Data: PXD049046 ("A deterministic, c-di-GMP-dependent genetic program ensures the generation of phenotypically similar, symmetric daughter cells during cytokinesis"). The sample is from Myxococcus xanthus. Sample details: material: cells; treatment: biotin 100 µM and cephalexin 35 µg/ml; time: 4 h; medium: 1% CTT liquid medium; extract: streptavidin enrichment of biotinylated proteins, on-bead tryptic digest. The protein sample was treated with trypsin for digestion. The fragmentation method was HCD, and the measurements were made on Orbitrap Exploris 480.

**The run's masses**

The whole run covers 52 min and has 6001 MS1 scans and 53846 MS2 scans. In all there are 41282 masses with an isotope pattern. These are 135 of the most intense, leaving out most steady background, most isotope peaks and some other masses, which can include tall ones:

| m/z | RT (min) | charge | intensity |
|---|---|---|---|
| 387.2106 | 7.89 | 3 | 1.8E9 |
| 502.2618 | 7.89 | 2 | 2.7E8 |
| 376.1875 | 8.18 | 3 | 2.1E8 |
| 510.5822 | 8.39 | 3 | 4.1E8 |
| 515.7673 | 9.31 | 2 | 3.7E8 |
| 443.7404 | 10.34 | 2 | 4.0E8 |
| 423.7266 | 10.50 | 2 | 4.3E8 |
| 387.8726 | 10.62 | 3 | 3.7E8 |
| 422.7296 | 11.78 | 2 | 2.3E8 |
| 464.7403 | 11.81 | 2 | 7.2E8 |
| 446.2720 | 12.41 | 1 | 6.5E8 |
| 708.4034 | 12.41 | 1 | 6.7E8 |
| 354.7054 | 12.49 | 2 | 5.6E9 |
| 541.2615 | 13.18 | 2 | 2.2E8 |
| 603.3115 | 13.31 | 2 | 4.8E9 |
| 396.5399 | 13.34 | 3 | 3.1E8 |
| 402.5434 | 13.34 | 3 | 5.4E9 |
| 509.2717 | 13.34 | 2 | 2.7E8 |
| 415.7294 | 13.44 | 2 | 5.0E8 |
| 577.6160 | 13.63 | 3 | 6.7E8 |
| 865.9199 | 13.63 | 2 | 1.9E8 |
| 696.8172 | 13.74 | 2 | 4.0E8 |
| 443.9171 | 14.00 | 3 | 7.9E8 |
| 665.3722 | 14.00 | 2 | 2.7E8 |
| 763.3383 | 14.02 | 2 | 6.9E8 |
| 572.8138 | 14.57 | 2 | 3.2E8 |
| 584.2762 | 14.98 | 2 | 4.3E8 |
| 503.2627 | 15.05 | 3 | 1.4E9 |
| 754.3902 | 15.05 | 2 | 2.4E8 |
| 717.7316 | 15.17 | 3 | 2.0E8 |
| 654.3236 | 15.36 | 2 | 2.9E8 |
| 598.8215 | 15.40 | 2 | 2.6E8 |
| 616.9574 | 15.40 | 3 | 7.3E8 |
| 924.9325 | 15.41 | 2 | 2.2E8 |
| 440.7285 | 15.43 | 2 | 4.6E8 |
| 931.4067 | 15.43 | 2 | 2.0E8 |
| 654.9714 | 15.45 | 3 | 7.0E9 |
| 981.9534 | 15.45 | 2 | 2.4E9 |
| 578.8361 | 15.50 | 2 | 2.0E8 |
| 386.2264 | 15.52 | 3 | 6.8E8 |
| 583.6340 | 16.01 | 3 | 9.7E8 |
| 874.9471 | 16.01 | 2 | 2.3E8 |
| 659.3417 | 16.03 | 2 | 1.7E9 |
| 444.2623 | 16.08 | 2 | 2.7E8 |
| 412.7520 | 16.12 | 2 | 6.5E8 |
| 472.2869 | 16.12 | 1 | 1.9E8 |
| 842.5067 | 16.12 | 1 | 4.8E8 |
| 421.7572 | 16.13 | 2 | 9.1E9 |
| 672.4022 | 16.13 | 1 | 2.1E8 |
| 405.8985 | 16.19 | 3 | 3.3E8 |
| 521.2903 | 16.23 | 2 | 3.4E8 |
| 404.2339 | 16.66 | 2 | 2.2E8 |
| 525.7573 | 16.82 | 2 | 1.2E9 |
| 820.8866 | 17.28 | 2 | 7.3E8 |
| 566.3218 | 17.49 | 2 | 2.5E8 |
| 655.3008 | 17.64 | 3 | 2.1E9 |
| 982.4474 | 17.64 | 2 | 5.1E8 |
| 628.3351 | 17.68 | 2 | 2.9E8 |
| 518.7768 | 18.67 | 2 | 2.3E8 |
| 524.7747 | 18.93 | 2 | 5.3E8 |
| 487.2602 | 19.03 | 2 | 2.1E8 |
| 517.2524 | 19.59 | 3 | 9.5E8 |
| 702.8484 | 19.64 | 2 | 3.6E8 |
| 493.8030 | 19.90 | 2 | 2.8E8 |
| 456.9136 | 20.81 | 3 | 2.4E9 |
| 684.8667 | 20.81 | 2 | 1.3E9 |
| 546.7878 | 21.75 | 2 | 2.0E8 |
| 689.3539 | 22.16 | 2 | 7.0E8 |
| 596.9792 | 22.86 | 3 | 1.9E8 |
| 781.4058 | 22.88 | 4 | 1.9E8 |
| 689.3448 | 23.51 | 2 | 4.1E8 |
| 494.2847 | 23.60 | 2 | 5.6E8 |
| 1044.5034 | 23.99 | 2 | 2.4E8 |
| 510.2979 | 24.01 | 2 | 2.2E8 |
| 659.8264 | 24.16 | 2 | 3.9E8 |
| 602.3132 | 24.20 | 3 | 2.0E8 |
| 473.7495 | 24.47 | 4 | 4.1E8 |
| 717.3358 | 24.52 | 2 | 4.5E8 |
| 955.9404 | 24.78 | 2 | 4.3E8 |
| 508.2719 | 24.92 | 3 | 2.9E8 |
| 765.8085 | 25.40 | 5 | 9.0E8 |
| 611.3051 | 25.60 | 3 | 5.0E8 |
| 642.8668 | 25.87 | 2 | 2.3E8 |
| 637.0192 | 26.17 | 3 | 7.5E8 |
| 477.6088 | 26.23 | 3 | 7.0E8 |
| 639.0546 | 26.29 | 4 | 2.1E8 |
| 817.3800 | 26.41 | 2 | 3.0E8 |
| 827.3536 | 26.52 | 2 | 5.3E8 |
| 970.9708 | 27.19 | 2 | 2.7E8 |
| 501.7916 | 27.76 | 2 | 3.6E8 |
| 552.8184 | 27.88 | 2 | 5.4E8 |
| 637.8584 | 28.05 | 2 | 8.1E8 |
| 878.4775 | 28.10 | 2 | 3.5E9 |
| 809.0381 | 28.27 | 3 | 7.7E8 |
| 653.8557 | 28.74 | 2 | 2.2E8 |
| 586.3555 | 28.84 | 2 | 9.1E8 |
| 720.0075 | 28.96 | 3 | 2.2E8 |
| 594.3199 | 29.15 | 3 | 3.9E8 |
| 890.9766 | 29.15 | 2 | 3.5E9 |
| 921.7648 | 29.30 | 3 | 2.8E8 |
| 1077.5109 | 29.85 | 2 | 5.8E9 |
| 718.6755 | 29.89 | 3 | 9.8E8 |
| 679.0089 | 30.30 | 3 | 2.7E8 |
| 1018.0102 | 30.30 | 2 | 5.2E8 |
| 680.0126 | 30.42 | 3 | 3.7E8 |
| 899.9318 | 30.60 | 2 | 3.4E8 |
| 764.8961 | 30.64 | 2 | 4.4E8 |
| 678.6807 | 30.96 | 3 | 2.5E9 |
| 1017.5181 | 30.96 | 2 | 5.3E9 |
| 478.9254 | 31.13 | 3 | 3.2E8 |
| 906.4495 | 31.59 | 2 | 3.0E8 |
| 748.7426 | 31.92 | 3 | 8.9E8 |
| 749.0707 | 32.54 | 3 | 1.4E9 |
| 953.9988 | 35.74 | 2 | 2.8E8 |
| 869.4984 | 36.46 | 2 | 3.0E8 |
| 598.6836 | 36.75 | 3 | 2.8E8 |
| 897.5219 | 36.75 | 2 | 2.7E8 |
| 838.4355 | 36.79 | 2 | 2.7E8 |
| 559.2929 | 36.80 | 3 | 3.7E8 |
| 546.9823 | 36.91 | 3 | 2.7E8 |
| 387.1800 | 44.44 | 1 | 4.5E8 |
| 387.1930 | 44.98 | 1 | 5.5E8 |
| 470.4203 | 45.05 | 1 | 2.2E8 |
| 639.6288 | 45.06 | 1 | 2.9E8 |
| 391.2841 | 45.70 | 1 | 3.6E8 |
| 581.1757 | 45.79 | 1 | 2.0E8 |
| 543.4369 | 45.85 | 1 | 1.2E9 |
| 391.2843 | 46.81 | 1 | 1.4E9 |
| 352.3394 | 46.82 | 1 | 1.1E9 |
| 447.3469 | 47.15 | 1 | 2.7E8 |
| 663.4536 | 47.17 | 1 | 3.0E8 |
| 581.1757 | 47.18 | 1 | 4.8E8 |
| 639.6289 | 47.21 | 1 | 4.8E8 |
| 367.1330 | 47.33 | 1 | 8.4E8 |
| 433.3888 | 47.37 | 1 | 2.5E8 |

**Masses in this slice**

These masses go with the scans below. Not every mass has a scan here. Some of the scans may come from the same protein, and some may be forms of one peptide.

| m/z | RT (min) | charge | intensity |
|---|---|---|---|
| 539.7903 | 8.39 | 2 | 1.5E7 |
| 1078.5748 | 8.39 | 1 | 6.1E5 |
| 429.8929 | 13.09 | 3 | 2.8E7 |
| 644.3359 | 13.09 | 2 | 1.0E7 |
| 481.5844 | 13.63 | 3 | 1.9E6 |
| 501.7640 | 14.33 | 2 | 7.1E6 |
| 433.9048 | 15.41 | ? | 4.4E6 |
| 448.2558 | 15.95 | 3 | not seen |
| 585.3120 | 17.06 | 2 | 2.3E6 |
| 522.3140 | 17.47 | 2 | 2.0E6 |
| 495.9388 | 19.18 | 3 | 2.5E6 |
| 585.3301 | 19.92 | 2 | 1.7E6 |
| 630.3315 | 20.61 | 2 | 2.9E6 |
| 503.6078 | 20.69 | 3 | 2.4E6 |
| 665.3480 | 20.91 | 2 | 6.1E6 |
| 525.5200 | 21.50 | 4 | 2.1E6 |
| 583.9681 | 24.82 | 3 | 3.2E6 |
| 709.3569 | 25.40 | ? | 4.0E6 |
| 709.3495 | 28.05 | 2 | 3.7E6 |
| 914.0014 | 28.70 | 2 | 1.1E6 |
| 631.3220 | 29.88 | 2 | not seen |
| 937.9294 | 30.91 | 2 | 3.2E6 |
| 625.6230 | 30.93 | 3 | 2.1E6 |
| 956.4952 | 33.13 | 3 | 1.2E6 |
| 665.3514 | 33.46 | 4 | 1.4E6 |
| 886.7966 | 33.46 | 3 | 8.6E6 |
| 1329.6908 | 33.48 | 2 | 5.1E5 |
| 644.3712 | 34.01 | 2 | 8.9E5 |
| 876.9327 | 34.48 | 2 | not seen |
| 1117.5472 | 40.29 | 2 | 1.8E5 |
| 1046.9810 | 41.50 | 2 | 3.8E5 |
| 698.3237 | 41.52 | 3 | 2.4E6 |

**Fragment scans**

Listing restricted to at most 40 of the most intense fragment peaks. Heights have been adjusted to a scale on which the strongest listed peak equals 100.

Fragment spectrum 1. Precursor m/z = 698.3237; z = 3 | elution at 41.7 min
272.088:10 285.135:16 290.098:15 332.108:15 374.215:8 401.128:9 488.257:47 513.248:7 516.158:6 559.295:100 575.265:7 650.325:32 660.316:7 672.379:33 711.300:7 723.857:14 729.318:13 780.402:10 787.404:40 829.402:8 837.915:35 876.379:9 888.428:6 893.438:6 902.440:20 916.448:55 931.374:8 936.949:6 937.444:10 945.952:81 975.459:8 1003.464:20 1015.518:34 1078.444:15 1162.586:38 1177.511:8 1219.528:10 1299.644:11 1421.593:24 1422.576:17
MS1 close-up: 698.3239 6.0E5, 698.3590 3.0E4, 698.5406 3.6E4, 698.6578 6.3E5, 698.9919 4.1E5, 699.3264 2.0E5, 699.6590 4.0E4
Possible sequences: {"SDSEDLFHFVEDIANQAR": "99%"}
Protein: Deoxyribose-phosphate aldolase (deoC, A0A7Y4IIG1)
Peaks accounted for:
374.215 → y3
488.257 → y4
559.295 → y5
672.379 → y6
787.404 → y7
916.448 → y8
1015.518 → y9
1162.586 → y10
1299.644 → y11
650.325 → y11^2+
723.857 → y12^2+
780.402 → y13^2+
837.915 → y14^2+
902.440 → y15^2+
945.952 → y16^2+
1003.464 → y17^2+
290.098 → b3
931.374 → b8
1078.444 → b9
1177.511 → b10
1421.593 → b12
711.300 → b12^2+
829.402 → y14-17^2+
893.438 → y15-18^2+
936.949 → y16-18^2+
937.444 → y16-17^2+
272.088 → b3-18
401.128 → b4-18
516.158 → b5-18
285.135 → int. FH
332.108 → int. DSE
513.248 → int. DLFH

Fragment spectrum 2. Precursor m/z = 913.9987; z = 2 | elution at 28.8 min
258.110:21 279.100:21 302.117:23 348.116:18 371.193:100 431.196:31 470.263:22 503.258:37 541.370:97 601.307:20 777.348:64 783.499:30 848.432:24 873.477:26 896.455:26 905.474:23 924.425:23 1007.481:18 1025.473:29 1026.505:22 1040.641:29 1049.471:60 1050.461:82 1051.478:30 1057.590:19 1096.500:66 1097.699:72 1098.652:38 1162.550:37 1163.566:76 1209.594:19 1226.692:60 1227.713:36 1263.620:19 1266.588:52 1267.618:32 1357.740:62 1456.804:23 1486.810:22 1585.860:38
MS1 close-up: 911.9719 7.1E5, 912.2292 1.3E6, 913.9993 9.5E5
Possible sequences: {"IQEVMEGGTVLEPIIAK": "90%"}
Protein: DNA-binding response regulator, LuxR family (MXAN_3711, Q1D626)
Peaks accounted for:
541.370 → y5
783.499 → y7
1040.641 → y10
1226.692 → y12
1357.740 → y13
1456.804 → y14
1585.860 → y15
371.193 → b3
470.263 → b4
601.307 → b5
1026.505 → b10-18
905.474 → parent-17^2+

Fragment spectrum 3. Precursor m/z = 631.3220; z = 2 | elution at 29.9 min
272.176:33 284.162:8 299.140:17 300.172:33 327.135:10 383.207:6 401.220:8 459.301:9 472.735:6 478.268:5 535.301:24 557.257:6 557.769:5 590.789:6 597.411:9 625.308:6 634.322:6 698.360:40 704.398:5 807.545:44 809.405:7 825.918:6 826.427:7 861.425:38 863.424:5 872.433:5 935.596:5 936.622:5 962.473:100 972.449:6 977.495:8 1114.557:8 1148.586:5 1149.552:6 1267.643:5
Possible sequences: {"LWTYYGFGVR": "99%"}
Protein: Uncharacterized protein (MXAN_4289, Q1D4F9)
Peaks accounted for:
478.268 → y4
535.301 → y5
698.360 → y6
861.425 → y7
962.473 → y8
300.172 → b2
401.220 → b3
472.735 → y8-18^2+
383.207 → b3-18
272.176 → a2
299.140 → int. YY-28
327.135 → int. YY

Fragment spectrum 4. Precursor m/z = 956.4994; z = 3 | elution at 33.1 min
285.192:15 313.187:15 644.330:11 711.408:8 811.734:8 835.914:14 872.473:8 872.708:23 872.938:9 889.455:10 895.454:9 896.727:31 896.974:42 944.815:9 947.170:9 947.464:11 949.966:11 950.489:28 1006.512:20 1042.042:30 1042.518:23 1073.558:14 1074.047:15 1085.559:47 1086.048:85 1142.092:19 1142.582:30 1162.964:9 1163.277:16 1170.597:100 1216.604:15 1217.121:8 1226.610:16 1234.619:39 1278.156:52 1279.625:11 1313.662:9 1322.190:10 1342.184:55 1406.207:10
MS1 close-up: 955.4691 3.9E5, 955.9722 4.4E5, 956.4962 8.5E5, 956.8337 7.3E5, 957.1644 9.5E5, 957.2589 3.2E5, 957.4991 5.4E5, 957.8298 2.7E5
Possible sequences: {"ALGASQGLSALEQK(+226.08)SLSGLTGPDRER": "35%", "other": "65%"}
Protein: Uncharacterized protein (BHS09_11790, A0A4Y6BMN2), if the peptide is right
Peaks accounted for:
644.330 → y12^2+
949.966 → y15^2+
1006.512 → y16^2+
1042.042 → y17^2+
1085.559 → y18^2+
1142.092 → y19^2+
1170.597 → y20^2+
1234.619 → y21^2+
1278.156 → y22^2+
1313.662 → y23^2+
1342.184 → y24^2+
313.187 → b4
285.192 → a4
950.489 → parent-18^3+

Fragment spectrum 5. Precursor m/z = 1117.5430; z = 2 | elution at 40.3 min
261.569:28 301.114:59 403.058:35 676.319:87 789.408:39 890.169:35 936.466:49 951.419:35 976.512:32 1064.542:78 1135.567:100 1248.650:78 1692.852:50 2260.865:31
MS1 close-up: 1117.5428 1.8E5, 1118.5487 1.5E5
Possible sequences: {"DANLENDTLLAQFLGMNQAR": "90%"}
Protein: Penicillin acylase family protein (MXAN_2906, Q1D8A6)
Peaks accounted for:
676.319 → y6
789.408 → y7
936.466 → y8
1135.567 → y10
1248.650 → y11
301.114 → b3

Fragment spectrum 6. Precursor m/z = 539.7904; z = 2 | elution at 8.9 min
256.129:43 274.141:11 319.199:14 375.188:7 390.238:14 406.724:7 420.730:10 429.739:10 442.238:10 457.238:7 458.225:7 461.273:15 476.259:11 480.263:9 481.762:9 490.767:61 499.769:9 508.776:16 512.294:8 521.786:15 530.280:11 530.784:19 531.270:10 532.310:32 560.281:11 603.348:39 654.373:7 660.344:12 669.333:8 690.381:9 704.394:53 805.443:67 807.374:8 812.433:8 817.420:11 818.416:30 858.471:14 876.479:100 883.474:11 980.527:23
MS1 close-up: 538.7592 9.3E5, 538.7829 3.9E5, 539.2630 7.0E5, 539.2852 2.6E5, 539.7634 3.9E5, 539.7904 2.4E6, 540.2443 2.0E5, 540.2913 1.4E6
Possible sequences: {"TTATTAAAAATK": "99%"}
Protein: Uncharacterized protein (BHS09_11790, A0A4Y6BMN2)
Peaks accounted for:
319.199 → y3
390.238 → y4
461.273 → y5
532.310 → y6
603.348 → y7
704.394 → y8
805.443 → y9
876.479 → y10
274.141 → b3
375.188 → b4
858.471 → y10-18
429.739 → y10-18^2+
480.263 → y11-18^2+
256.129 → b3-18
458.225 → b5-18
530.784 → parent-18^2+

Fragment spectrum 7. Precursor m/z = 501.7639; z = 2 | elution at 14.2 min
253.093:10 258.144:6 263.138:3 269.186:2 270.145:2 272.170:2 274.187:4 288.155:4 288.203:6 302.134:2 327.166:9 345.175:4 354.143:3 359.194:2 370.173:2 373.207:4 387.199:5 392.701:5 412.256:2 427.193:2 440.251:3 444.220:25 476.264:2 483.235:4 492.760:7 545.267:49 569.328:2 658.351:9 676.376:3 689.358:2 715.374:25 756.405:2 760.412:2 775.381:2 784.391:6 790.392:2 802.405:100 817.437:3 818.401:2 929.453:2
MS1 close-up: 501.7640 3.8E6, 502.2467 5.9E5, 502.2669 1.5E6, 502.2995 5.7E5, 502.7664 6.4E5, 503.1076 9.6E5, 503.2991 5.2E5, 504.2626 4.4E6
Possible sequences: {"SLSGLTGPDR": "99%"}
Protein: Uncharacterized protein (BHS09_11790, A0A4Y6BMN2)
Peaks accounted for:
387.199 → y3
444.220 → y4
545.267 → y5
658.351 → y6
715.374 → y7
802.405 → y8
288.155 → b3
345.175 → b4
370.173 → y3-17
427.193 → y4-17
784.391 → y8-18
392.701 → y8-18^2+
270.145 → b3-18
327.166 → b4-18
440.251 → b5-18
492.760 → parent-18^2+
258.144 → int. LSG
359.194 → int. SGLT

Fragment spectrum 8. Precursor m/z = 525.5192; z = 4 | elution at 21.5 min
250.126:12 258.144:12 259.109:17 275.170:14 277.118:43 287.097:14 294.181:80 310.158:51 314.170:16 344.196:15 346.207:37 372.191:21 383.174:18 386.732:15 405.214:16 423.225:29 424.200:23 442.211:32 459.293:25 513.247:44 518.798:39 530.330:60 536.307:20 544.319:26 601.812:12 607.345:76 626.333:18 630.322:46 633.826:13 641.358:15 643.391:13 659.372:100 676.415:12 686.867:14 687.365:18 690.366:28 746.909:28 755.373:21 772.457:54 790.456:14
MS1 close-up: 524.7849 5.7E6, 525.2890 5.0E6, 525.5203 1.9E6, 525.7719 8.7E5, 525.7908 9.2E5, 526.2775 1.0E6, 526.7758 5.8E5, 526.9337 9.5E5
Possible sequences: {"GYGNDVILDDPKVSAEHLR isolated at M+1": "60%", "other": "40%"}
Protein: FHA domain protein (MXAN_4005, Q1D588), if the peptide is right
Peaks accounted for:
518.798 → y9^2+
633.826 → y11^2+
690.366 → y12^2+
746.909 → y13^2+

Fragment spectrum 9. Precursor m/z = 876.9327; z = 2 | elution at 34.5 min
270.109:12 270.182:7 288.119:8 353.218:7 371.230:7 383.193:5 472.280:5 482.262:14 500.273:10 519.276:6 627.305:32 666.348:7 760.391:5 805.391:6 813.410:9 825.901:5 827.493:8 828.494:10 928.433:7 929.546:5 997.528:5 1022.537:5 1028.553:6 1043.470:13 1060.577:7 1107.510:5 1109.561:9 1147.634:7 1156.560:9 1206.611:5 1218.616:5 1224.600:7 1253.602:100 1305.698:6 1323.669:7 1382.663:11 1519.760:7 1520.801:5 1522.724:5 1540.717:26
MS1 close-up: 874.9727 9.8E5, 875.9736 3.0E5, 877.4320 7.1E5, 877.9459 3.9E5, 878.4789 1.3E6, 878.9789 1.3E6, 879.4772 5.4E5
Possible sequences: {"LVGTEPLDDFFSDAVK": "90%"}
Protein: FHA domain protein (MXAN_4005, Q1D588)
Peaks accounted for:
519.276 → y5
666.348 → y6
813.410 → y7
928.433 → y8
1043.470 → y9
1156.560 → y10
1253.602 → y11
627.305 → y11^2+
1382.663 → y12
1540.717 → y14
270.182 → b3
371.230 → b4
500.273 → b5
1522.724 → y14-18
353.218 → b4-18
482.262 → b5-18
472.280 → a5
270.109 → int. GTE-18
288.119 → int. GTE

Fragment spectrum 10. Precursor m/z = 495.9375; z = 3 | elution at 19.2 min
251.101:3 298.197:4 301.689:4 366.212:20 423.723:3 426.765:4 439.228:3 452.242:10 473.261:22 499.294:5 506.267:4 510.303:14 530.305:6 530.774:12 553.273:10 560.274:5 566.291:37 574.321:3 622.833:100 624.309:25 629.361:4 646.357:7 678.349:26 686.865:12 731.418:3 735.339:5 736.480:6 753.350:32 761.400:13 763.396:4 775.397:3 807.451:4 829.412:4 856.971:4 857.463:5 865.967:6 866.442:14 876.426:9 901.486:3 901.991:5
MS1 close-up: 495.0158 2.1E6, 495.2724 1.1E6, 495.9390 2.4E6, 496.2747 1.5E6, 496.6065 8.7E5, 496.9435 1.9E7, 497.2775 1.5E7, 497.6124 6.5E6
Possible sequences: {"LQLADVDEATVRR": "99%"}
Protein: Uncharacterized protein (MXAN_4289, Q1D4F9)
Peaks accounted for:
301.689 → y5^2+
731.418 → y6
366.212 → y6^2+
423.723 → y7^2+
473.261 → y8^2+
530.774 → y9^2+
566.291 → y10^2+
622.833 → y11^2+
686.865 → y12^2+
829.412 → y7-17
678.349 → y12-17^2+

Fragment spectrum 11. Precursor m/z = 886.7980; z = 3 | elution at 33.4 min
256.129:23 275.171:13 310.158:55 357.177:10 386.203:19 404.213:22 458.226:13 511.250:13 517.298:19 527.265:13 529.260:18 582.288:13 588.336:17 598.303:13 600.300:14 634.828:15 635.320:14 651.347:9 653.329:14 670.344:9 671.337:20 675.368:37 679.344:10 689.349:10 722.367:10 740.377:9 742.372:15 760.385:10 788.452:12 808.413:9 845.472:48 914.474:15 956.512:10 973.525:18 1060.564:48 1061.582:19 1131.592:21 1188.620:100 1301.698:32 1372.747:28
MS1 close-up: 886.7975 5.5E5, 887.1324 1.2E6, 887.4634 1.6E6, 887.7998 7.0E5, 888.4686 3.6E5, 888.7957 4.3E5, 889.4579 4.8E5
Possible sequences: {"TTATTAAAAATK(+226.08)ALGASQGLSALEQK": "90%"}
Protein: Uncharacterized protein (BHS09_11790, A0A4Y6BMN2)
Peaks accounted for:
275.171 → y2
404.213 → y3
517.298 → y4
588.336 → y5
675.368 → y6
788.452 → y7
845.472 → y8
973.525 → y9
1060.564 → y10
1131.592 → y11
1188.620 → y12
1301.698 → y13
651.347 → y13^2+
1372.747 → y14
914.474 → y16^2+
689.349 → b8
760.385 → b9
679.344 → b13^2+
386.203 → y3-18
956.512 → y9-17
256.129 → b3-18
357.177 → b4-18
458.226 → b5-18
529.260 → b6-18
600.300 → b7-18
671.337 → b8-18
742.372 → b9-18
634.828 → b12-18^2+
635.320 → b12-17^2+
670.344 → b13-18^2+
527.265 → int. ATK(+226.08)
598.303 → int. AATK(+226.08)

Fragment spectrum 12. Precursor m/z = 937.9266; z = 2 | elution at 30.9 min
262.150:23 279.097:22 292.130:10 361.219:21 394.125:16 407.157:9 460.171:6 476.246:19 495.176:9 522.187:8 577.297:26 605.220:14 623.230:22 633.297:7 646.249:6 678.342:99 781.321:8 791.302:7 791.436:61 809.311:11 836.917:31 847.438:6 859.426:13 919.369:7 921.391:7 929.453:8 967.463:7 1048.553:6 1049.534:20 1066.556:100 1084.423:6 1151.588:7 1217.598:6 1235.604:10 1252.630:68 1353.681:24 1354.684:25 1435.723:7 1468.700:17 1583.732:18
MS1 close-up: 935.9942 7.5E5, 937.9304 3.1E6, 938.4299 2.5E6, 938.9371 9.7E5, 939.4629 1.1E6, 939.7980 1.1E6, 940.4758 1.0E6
Possible sequences: {"GAYDDTWQFITTDVSR": "99%"}
Protein: Lipoprotein (MXAN_6574, Q1CY27)
Peaks accounted for:
262.150 → y2
361.219 → y3
476.246 → y4
577.297 → y5
678.342 → y6
791.436 → y7
1066.556 → y9
1252.630 → y10
1353.681 → y11
1468.700 → y12
1583.732 → y13
292.130 → b3
407.157 → b4
522.187 → b5
623.230 → b6
809.311 → b7
1084.423 → b9
1048.553 → y9-18
1049.534 → y9-17
1235.604 → y10-17
605.220 → b6-18
791.302 → b7-18
919.369 → b8-18
279.097 → int. YD
394.125 → int. YDD
1354.684 → y11 isotope

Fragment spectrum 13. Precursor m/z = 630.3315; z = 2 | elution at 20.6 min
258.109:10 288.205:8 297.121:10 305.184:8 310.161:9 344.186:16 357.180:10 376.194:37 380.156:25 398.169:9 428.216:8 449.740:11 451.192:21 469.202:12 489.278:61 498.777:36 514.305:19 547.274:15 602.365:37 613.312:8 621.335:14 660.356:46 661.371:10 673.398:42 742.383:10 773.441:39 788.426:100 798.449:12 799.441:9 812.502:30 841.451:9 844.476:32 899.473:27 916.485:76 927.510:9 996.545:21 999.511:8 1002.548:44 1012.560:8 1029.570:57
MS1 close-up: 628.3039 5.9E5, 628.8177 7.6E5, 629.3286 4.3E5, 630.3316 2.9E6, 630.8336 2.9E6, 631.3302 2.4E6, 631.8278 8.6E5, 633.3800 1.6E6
Possible sequences: {"TELQDAILSNR": "99%"}
Protein: Penicillin acylase family protein (MXAN_2906, Q1D8A6)
Peaks accounted for:
376.194 → y3
489.278 → y4
602.365 → y5
673.398 → y6
788.426 → y7
916.485 → y8
1029.570 → y9
344.186 → b3
449.740 → y8-18^2+
621.335 → parent-18^2+
357.180 → int. LQD
428.216 → int. LQDA
Likely co-fragmented peptide: EQGTAILDDVAK, charge 2, m/z 630.33; its peaks: b2 258.109, y5 547.274, y6 660.356, y7 773.441, y8 844.476, y10 1002.548

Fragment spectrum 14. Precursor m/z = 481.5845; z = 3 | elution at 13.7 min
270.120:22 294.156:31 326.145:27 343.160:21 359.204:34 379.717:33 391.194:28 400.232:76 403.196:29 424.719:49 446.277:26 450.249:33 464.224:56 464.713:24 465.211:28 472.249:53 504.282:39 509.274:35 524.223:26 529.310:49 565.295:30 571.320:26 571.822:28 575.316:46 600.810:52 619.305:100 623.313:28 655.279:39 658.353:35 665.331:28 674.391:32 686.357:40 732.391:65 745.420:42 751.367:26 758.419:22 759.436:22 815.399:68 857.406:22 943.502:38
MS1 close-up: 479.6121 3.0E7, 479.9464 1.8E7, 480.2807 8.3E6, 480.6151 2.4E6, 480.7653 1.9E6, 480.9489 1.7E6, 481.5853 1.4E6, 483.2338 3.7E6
Possible sequences: {"LEAWKEGQTPGAR": "99%"}
Protein: Deoxyribose-phosphate aldolase (deoC, A0A7Y4IIG1)
Peaks accounted for:
400.232 → y4
686.357 → y7
815.399 → y8
943.502 → y9
472.249 → y9^2+
565.295 → y10^2+
600.810 → y11^2+
665.331 → y12^2+

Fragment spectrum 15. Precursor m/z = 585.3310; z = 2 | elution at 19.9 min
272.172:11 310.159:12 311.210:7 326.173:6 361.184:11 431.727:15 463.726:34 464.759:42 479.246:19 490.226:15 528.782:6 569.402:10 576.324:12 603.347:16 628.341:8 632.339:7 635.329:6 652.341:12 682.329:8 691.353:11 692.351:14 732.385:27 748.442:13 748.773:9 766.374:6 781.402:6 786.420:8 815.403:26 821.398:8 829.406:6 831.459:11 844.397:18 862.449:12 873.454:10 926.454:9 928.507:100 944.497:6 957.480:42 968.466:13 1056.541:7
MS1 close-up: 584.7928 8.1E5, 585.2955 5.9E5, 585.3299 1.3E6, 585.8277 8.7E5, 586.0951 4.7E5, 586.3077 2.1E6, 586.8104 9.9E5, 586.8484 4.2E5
Possible sequences: {"QLPVETVVER": "90%"}
Protein: Glutamate--tRNA ligase (gltX, Q1D8Y1)
Peaks accounted for:
603.347 → y5
732.385 → y6
831.459 → y7
928.507 → y8
464.759 → y8^2+
311.210 → a3
576.324 → parent-18^2+
326.173 → int. PVE

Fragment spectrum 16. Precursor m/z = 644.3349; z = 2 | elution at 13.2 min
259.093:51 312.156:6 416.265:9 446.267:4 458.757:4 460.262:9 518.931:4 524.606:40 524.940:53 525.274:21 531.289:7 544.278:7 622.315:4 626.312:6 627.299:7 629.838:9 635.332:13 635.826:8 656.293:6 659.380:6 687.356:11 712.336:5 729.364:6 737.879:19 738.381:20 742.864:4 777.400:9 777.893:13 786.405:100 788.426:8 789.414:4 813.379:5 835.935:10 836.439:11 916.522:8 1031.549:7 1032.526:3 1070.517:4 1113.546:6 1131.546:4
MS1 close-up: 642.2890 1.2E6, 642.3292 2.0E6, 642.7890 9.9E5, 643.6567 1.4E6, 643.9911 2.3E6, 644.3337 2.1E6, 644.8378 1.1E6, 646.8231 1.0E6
Possible sequences: {"SLSGLTGPDRER": "90%"}
Protein: Uncharacterized protein (BHS09_11790, A0A4Y6BMN2)
Peaks accounted for:
460.262 → y3
729.364 → y6
544.278 → y10^2+
1113.546 → b11
712.336 → y6-17
813.379 → y7-17
1070.517 → y10-17
635.332 → parent-18^2+
635.826 → parent-17^2+

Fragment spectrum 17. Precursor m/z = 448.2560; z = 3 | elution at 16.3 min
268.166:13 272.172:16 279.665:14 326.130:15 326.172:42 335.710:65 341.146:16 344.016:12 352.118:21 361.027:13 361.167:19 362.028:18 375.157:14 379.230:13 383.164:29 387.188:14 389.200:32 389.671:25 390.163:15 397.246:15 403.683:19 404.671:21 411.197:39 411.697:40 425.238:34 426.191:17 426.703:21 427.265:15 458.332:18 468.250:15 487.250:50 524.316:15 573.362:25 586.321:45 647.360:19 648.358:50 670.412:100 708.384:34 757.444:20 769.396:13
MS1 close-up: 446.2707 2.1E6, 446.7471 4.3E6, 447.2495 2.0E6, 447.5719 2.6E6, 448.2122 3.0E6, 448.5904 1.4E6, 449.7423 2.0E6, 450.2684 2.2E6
Possible sequences: {"AKATDVSPDLVVK": "90%"}
Protein: Outer membrane protein beta-barrel domain-containing protein (MXAN_0924, Q1DDT8)
Peaks accounted for:
458.332 → y4
573.362 → y5
670.412 → y6
335.710 → y6^2+
757.444 → y7
379.230 → y7^2+
487.250 → b5
586.321 → b6
326.172 → int. PDL
387.188 → int. ATDV
425.238 → int. PDLV

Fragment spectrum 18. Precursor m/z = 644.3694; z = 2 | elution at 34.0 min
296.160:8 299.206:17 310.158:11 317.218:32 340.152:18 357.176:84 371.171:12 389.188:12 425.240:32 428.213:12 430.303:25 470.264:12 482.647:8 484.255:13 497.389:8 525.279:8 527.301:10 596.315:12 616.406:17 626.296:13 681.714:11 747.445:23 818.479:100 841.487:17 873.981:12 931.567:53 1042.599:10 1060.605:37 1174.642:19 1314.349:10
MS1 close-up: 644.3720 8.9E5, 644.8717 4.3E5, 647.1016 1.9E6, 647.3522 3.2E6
Possible sequences: {"LNEIAMSVIGKI": "99%"}
Protein: Uncharacterized protein (BHS09_11790, A0A4Y6BMN2)
Peaks accounted for:
317.218 → y3
430.303 → y4
616.406 → y6
747.445 → y7
818.479 → y8
931.567 → y9
1060.605 → y10
1174.642 → y11
357.176 → b3
470.264 → b4
299.206 → y3-18
1042.599 → y10-18
340.152 → b3-17
389.188 → int. AMSV
428.213 → int. NEIA

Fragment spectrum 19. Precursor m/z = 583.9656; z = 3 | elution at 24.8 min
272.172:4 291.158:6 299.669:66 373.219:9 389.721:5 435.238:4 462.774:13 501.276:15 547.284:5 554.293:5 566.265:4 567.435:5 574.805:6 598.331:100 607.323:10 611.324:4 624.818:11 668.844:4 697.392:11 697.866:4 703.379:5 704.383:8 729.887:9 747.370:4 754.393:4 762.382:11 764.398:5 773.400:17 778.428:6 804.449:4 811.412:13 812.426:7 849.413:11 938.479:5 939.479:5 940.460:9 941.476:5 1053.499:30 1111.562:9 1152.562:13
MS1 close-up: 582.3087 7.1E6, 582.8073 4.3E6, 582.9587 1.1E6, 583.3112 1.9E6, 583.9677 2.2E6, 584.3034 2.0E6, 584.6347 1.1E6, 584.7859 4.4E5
Possible sequences: {"GFSPLHGLEDVPQTPR": "90%"}
Protein: Penicillin acylase family protein (MXAN_2906, Q1D8A6)
Peaks accounted for:
272.172 → y2
373.219 → y3
501.276 → y4
598.331 → y5
299.669 → y5^2+
697.392 → y6
812.426 → y7
941.476 → y8
1111.562 → y10
624.818 → y11^2+
729.887 → y13^2+
773.400 → y14^2+
938.479 → b9
1053.499 → b10
1152.562 → b11
291.158 → y5-17^2+
547.284 → y10-18^2+
764.398 → y14-18^2+
939.479 → b9 isotope

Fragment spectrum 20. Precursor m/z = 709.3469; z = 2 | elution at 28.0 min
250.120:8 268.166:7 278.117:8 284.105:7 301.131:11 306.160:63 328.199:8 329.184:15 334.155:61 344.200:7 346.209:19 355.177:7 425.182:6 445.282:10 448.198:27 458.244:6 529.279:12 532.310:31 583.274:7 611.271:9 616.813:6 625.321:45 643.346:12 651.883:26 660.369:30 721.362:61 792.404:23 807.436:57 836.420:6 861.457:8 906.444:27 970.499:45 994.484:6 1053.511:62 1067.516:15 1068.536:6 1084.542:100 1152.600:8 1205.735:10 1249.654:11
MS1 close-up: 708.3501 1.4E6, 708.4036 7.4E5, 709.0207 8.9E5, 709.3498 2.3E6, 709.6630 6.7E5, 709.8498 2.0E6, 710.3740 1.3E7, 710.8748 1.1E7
Possible sequences: {"FWNYFQSVQAK": "99%"}
Protein: DNA-binding response regulator, LuxR family (MXAN_3711, Q1D626)
Peaks accounted for:
346.209 → y3
445.282 → y4
532.310 → y5
660.369 → y6
807.436 → y7
970.499 → y8
1084.542 → y9
334.155 → b2
448.198 → b3
328.199 → y3-18
329.184 → y3-17
643.346 → y6-17
1067.516 → y9-17
306.160 → a2
301.131 → int. WN
425.182 → int. NYF

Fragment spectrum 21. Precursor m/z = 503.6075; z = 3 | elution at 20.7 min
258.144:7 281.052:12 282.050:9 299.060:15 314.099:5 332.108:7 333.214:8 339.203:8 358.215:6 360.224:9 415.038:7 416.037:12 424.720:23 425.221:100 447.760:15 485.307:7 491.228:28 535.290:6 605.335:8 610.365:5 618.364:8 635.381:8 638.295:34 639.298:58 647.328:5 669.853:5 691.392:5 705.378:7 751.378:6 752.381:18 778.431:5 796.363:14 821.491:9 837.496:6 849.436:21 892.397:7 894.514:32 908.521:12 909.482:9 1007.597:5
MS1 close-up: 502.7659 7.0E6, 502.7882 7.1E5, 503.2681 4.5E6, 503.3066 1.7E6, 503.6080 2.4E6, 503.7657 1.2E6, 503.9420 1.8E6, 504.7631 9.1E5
Possible sequences: {"VAESDIGGGLHLGVGK": "99%"}
Protein: Outer membrane protein beta-barrel domain-containing protein (MXAN_0924, Q1DDT8)
Peaks accounted for:
360.224 → y4
610.365 → y6
837.496 → y9
894.514 → y10
447.760 → y10^2+
1007.597 → y11
605.335 → y13^2+
669.853 → y14^2+
705.378 → y15^2+

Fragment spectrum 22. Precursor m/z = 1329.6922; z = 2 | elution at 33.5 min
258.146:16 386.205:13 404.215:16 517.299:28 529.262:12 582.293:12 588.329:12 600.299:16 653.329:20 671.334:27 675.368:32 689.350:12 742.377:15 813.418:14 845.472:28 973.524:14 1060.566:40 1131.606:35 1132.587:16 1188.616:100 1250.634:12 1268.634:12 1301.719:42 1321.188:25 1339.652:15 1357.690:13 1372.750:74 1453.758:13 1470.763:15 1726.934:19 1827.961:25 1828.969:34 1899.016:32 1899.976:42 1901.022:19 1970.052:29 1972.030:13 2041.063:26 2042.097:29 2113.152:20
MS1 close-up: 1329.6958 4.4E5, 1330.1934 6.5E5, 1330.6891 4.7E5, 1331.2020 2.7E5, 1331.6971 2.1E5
Same neutral mass as scan 11, in a different charge state and at about the same time. The peaks in common include that scan's y6, y8, y9, y10, y11, y12, y13 and y14.
Possible sequences: {"TTATTAAAAATK(+226.08)ALGASQGLSALEQK": "90%"}
Protein: Uncharacterized protein (BHS09_11790, A0A4Y6BMN2)
Peaks accounted for:
404.215 → y3
517.299 → y4
588.329 → y5
675.368 → y6
845.472 → y8
973.524 → y9
1060.566 → y10
1131.606 → y11
1188.616 → y12
1301.719 → y13
1372.750 → y14
1726.934 → y15
1827.961 → y16
1899.016 → y17
1970.052 → y18
2041.063 → y19
689.350 → b8
1357.690 → b13
1470.763 → b14
258.146 → y2-17
386.205 → y3-18
529.262 → b6-18
600.299 → b7-18
671.334 → b8-18
742.377 → b9-18
813.418 → b10-18
1268.634 → b12-18
1339.652 → b13-18
1453.758 → b14-17
1321.188 → parent-17^2+
1828.969 → y16 isotope

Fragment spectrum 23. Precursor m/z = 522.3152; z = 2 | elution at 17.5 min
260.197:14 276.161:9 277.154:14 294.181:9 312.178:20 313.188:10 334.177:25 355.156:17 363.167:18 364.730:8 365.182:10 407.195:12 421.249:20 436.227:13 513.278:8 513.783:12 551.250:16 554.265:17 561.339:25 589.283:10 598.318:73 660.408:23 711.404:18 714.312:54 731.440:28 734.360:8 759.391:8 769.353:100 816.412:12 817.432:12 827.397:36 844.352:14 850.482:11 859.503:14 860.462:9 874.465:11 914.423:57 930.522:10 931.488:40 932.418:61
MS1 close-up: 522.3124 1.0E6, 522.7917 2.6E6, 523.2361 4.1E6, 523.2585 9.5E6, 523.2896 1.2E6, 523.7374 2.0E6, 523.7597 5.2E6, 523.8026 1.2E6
Possible sequences: {"LAQAVTALTR": "90%"}
Protein: Penicillin acylase family protein (MXAN_2906, Q1D8A6)
Peaks accounted for:
561.339 → y5
660.408 → y6
731.440 → y7
859.503 → y8
313.188 → b3
421.249 → y8-18^2+
Likely co-fragmented peptide: IYSQFMEK, charge 2, m/z 523.25; its peaks: b2 277.154, y3 407.195, y4 554.265, y6 769.353, y7 932.418

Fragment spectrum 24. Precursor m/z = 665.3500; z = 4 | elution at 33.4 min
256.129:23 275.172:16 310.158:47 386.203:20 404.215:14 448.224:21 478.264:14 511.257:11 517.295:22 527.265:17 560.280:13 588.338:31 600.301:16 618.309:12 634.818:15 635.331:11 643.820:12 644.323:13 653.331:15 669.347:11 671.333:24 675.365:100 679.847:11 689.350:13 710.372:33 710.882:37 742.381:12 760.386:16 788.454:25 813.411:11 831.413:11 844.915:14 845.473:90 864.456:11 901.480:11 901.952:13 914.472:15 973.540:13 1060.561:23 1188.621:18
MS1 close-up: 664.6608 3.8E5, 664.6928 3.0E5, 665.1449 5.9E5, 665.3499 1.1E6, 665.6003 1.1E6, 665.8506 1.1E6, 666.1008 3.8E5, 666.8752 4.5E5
Same neutral mass as scan 22, at another charge and at about the same time. The peaks in common include that scan's y3, y4, y5, y6, y8, y9, y10 and y12.
Possible sequences: {"TTATTAAAAATK(+226.08)ALGASQGLSALEQK": "90%"}
Protein: Uncharacterized protein (BHS09_11790, A0A4Y6BMN2)
Peaks accounted for:
275.172 → y2
404.215 → y3
517.295 → y4
588.338 → y5
675.365 → y6
788.454 → y7
845.473 → y8
973.540 → y9
1060.561 → y10
1188.621 → y12
914.472 → y16^2+
618.309 → b7
689.350 → b8
760.386 → b9
831.413 → b10
643.820 → b12^2+
386.203 → y3-18
478.264 → y9-18^2+
256.129 → b3-18
600.301 → b7-18
671.333 → b8-18
742.381 → b9-18
813.411 → b10-18
634.818 → b12-18^2+
527.265 → int. ATK(+226.08)
644.323 → b12^2+ isotope

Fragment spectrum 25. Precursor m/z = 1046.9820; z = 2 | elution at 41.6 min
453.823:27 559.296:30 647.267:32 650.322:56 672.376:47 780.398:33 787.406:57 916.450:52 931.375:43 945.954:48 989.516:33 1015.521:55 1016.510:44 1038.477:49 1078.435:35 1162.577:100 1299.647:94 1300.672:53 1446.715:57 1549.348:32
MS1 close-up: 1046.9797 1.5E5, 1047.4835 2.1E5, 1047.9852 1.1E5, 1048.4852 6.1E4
Same neutral mass as scan 1, at another charge and at about the same time. Shared peaks include that scan's y7, y8, y9, y10, y11, y11^2+, y13^2+ and y16^2+.
Possible sequences: {"SDSEDLFHFVEDIANQAR": "99%"}
Protein: Deoxyribose-phosphate aldolase (deoC, A0A7Y4IIG1)
Peaks accounted for:
559.296 → y5
672.376 → y6
787.406 → y7
916.450 → y8
1015.521 → y9
1162.577 → y10
1299.647 → y11
650.322 → y11^2+
1446.715 → y12
780.398 → y13^2+
945.954 → y16^2+
931.375 → b8
1078.435 → b9
1038.477 → parent-17^2+

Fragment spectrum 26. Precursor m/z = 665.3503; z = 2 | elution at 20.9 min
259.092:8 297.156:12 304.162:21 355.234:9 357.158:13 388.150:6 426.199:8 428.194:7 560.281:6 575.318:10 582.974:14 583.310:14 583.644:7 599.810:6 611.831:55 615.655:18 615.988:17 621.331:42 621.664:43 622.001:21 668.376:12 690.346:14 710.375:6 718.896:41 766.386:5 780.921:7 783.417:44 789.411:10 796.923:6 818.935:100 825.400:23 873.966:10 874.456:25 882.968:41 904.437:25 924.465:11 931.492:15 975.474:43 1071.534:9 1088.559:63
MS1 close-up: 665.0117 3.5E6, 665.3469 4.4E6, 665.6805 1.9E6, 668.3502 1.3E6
Possible sequences: {"LQLADVDEATVR": "90%"}
Protein: Uncharacterized protein (MXAN_4289, Q1D4F9)
Peaks accounted for:
575.318 → y5
690.346 → y6
789.411 → y7
904.437 → y8
975.474 → y9
1088.559 → y10
355.234 → b3
1071.534 → y10-17
599.810 → y11-18^2+

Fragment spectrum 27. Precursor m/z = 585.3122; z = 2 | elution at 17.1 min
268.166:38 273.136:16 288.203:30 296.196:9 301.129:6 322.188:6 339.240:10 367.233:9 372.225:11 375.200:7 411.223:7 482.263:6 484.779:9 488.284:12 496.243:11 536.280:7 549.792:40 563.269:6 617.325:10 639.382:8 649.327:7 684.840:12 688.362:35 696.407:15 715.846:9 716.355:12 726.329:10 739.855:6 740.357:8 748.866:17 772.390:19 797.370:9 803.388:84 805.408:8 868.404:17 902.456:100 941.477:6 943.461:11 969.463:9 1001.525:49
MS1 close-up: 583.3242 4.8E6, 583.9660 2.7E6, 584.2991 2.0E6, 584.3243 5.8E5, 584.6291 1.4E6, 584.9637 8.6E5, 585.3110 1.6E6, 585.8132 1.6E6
Possible sequences: {"APVVDAELAER": "99%"}
Protein: Uncharacterized protein (MXAN_4289, Q1D4F9)
Peaks accounted for:
375.200 → y3
488.284 → y4
617.325 → y5
688.362 → y6
803.388 → y7
902.456 → y8
1001.525 → y9
549.792 → y10^2+
268.166 → b3
367.233 → b4
482.263 → b5
339.240 → a4
296.196 → int. PVV
411.223 → int. PVVD

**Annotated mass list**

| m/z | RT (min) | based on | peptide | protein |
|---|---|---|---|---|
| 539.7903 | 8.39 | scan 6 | TTATTAAAAATK | Uncharacterized protein (A0A4Y6BMN2) |
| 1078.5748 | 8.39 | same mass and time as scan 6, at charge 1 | TTATTAAAAATK | Uncharacterized protein (A0A4Y6BMN2) |
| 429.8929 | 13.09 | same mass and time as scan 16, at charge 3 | SLSGLTGPDRER | Uncharacterized protein (A0A4Y6BMN2) |
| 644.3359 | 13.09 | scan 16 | SLSGLTGPDRER | Uncharacterized protein (A0A4Y6BMN2) |
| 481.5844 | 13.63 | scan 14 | LEAWKEGQTPGAR | deoC |
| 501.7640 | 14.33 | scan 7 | SLSGLTGPDR | Uncharacterized protein (A0A4Y6BMN2) |
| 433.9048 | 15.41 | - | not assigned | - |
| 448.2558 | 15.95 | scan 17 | AKATDVSPDLVVK | Outer membrane protein beta-barrel domain-containing protein (Q1DDT8) |
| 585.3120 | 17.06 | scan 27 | APVVDAELAER | Uncharacterized protein (Q1D4F9) |
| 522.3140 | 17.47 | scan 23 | LAQAVTALTR | Penicillin acylase family protein (Q1D8A6) |
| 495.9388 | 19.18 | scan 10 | LQLADVDEATVRR | Uncharacterized protein (Q1D4F9) |
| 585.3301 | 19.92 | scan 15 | QLPVETVVER | gltX |
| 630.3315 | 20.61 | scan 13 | TELQDAILSNR | Penicillin acylase family protein (Q1D8A6) |
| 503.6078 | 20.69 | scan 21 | VAESDIGGGLHLGVGK | Outer membrane protein beta-barrel domain-containing protein (Q1DDT8) |
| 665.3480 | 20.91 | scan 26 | LQLADVDEATVR | Uncharacterized protein (Q1D4F9) |
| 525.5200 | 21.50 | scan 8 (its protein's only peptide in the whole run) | GYGNDVILDDPKVSAEHLR isolated at M+1 (uncertain) | FHA domain protein (Q1D588), if the peptide is right (rests on one peptide) |
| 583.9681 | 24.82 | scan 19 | GFSPLHGLEDVPQTPR | Penicillin acylase family protein (Q1D8A6) |
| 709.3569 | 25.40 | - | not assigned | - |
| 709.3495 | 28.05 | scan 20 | FWNYFQSVQAK | DNA-binding response regulator, LuxR family (Q1D626) |
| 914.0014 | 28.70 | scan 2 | IQEVMEGGTVLEPIIAK | DNA-binding response regulator, LuxR family (Q1D626) |
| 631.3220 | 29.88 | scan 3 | LWTYYGFGVR | Uncharacterized protein (Q1D4F9) |
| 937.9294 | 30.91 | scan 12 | GAYDDTWQFITTDVSR | Lipoprotein (Q1CY27) |
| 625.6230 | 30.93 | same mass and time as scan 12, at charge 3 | GAYDDTWQFITTDVSR | Lipoprotein (Q1CY27) |
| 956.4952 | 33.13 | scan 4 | ALGASQGLSALEQK(+226.08)SLSGLTGPDRER (only a guess) | Uncharacterized protein (A0A4Y6BMN2), if the peptide is right |
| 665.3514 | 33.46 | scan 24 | TTATTAAAAATK(+226.08)ALGASQGLSALEQK | Uncharacterized protein (A0A4Y6BMN2) |
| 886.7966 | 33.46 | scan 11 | TTATTAAAAATK(+226.08)ALGASQGLSALEQK | Uncharacterized protein (A0A4Y6BMN2) |
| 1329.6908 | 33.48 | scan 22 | TTATTAAAAATK(+226.08)ALGASQGLSALEQK | Uncharacterized protein (A0A4Y6BMN2) |
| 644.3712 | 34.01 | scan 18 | LNEIAMSVIGKI | Uncharacterized protein (A0A4Y6BMN2) |
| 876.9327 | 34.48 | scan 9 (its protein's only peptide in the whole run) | LVGTEPLDDFFSDAVK | FHA domain protein (Q1D588) (rests on one peptide) |
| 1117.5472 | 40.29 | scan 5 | DANLENDTLLAQFLGMNQAR | Penicillin acylase family protein (Q1D8A6) |
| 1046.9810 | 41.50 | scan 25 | SDSEDLFHFVEDIANQAR | deoC |
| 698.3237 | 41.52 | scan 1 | SDSEDLFHFVEDIANQAR | deoC |

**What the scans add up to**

- Scans 1, 14 and 25: 2 peptides of Deoxyribose-phosphate aldolase (deoC, A0A7Y4IIG1). These scans cover residues 2-19 and 22-34 of its 273 residues.
- Scans 2 and 20: 2 peptides of DNA-binding response regulator, LuxR family (MXAN_3711, Q1D626). These scans cover residues 119-135 and 137-147 of its 223 residues.
- Scans 3, 10, 26 and 27: 4 peptides of Uncharacterized protein (MXAN_4289, Q1D4F9). These scans cover residues 75-84, 174-186 and 457-467 of its 496 residues.
- Scans 5, 13, 19 and 23: 4 peptides of Penicillin acylase family protein (MXAN_2906, Q1D8A6). These scans cover residues 372-391, 515-530, 556-566 and 670-679 of its 823 residues.
- Scans 6, 7, 11, 16, 18, 22 and 24: 5 peptides of Uncharacterized protein (BHS09_11790, A0A4Y6BMN2). These scans cover residues 2-39 and 63-74 of its 74 residues. Scan 4 may belong here too.
- Scans 17 and 21: 2 peptides of Outer membrane protein beta-barrel domain-containing protein (MXAN_0924, Q1DDT8). These scans cover residues 52-64 and 152-167 of its 211 residues.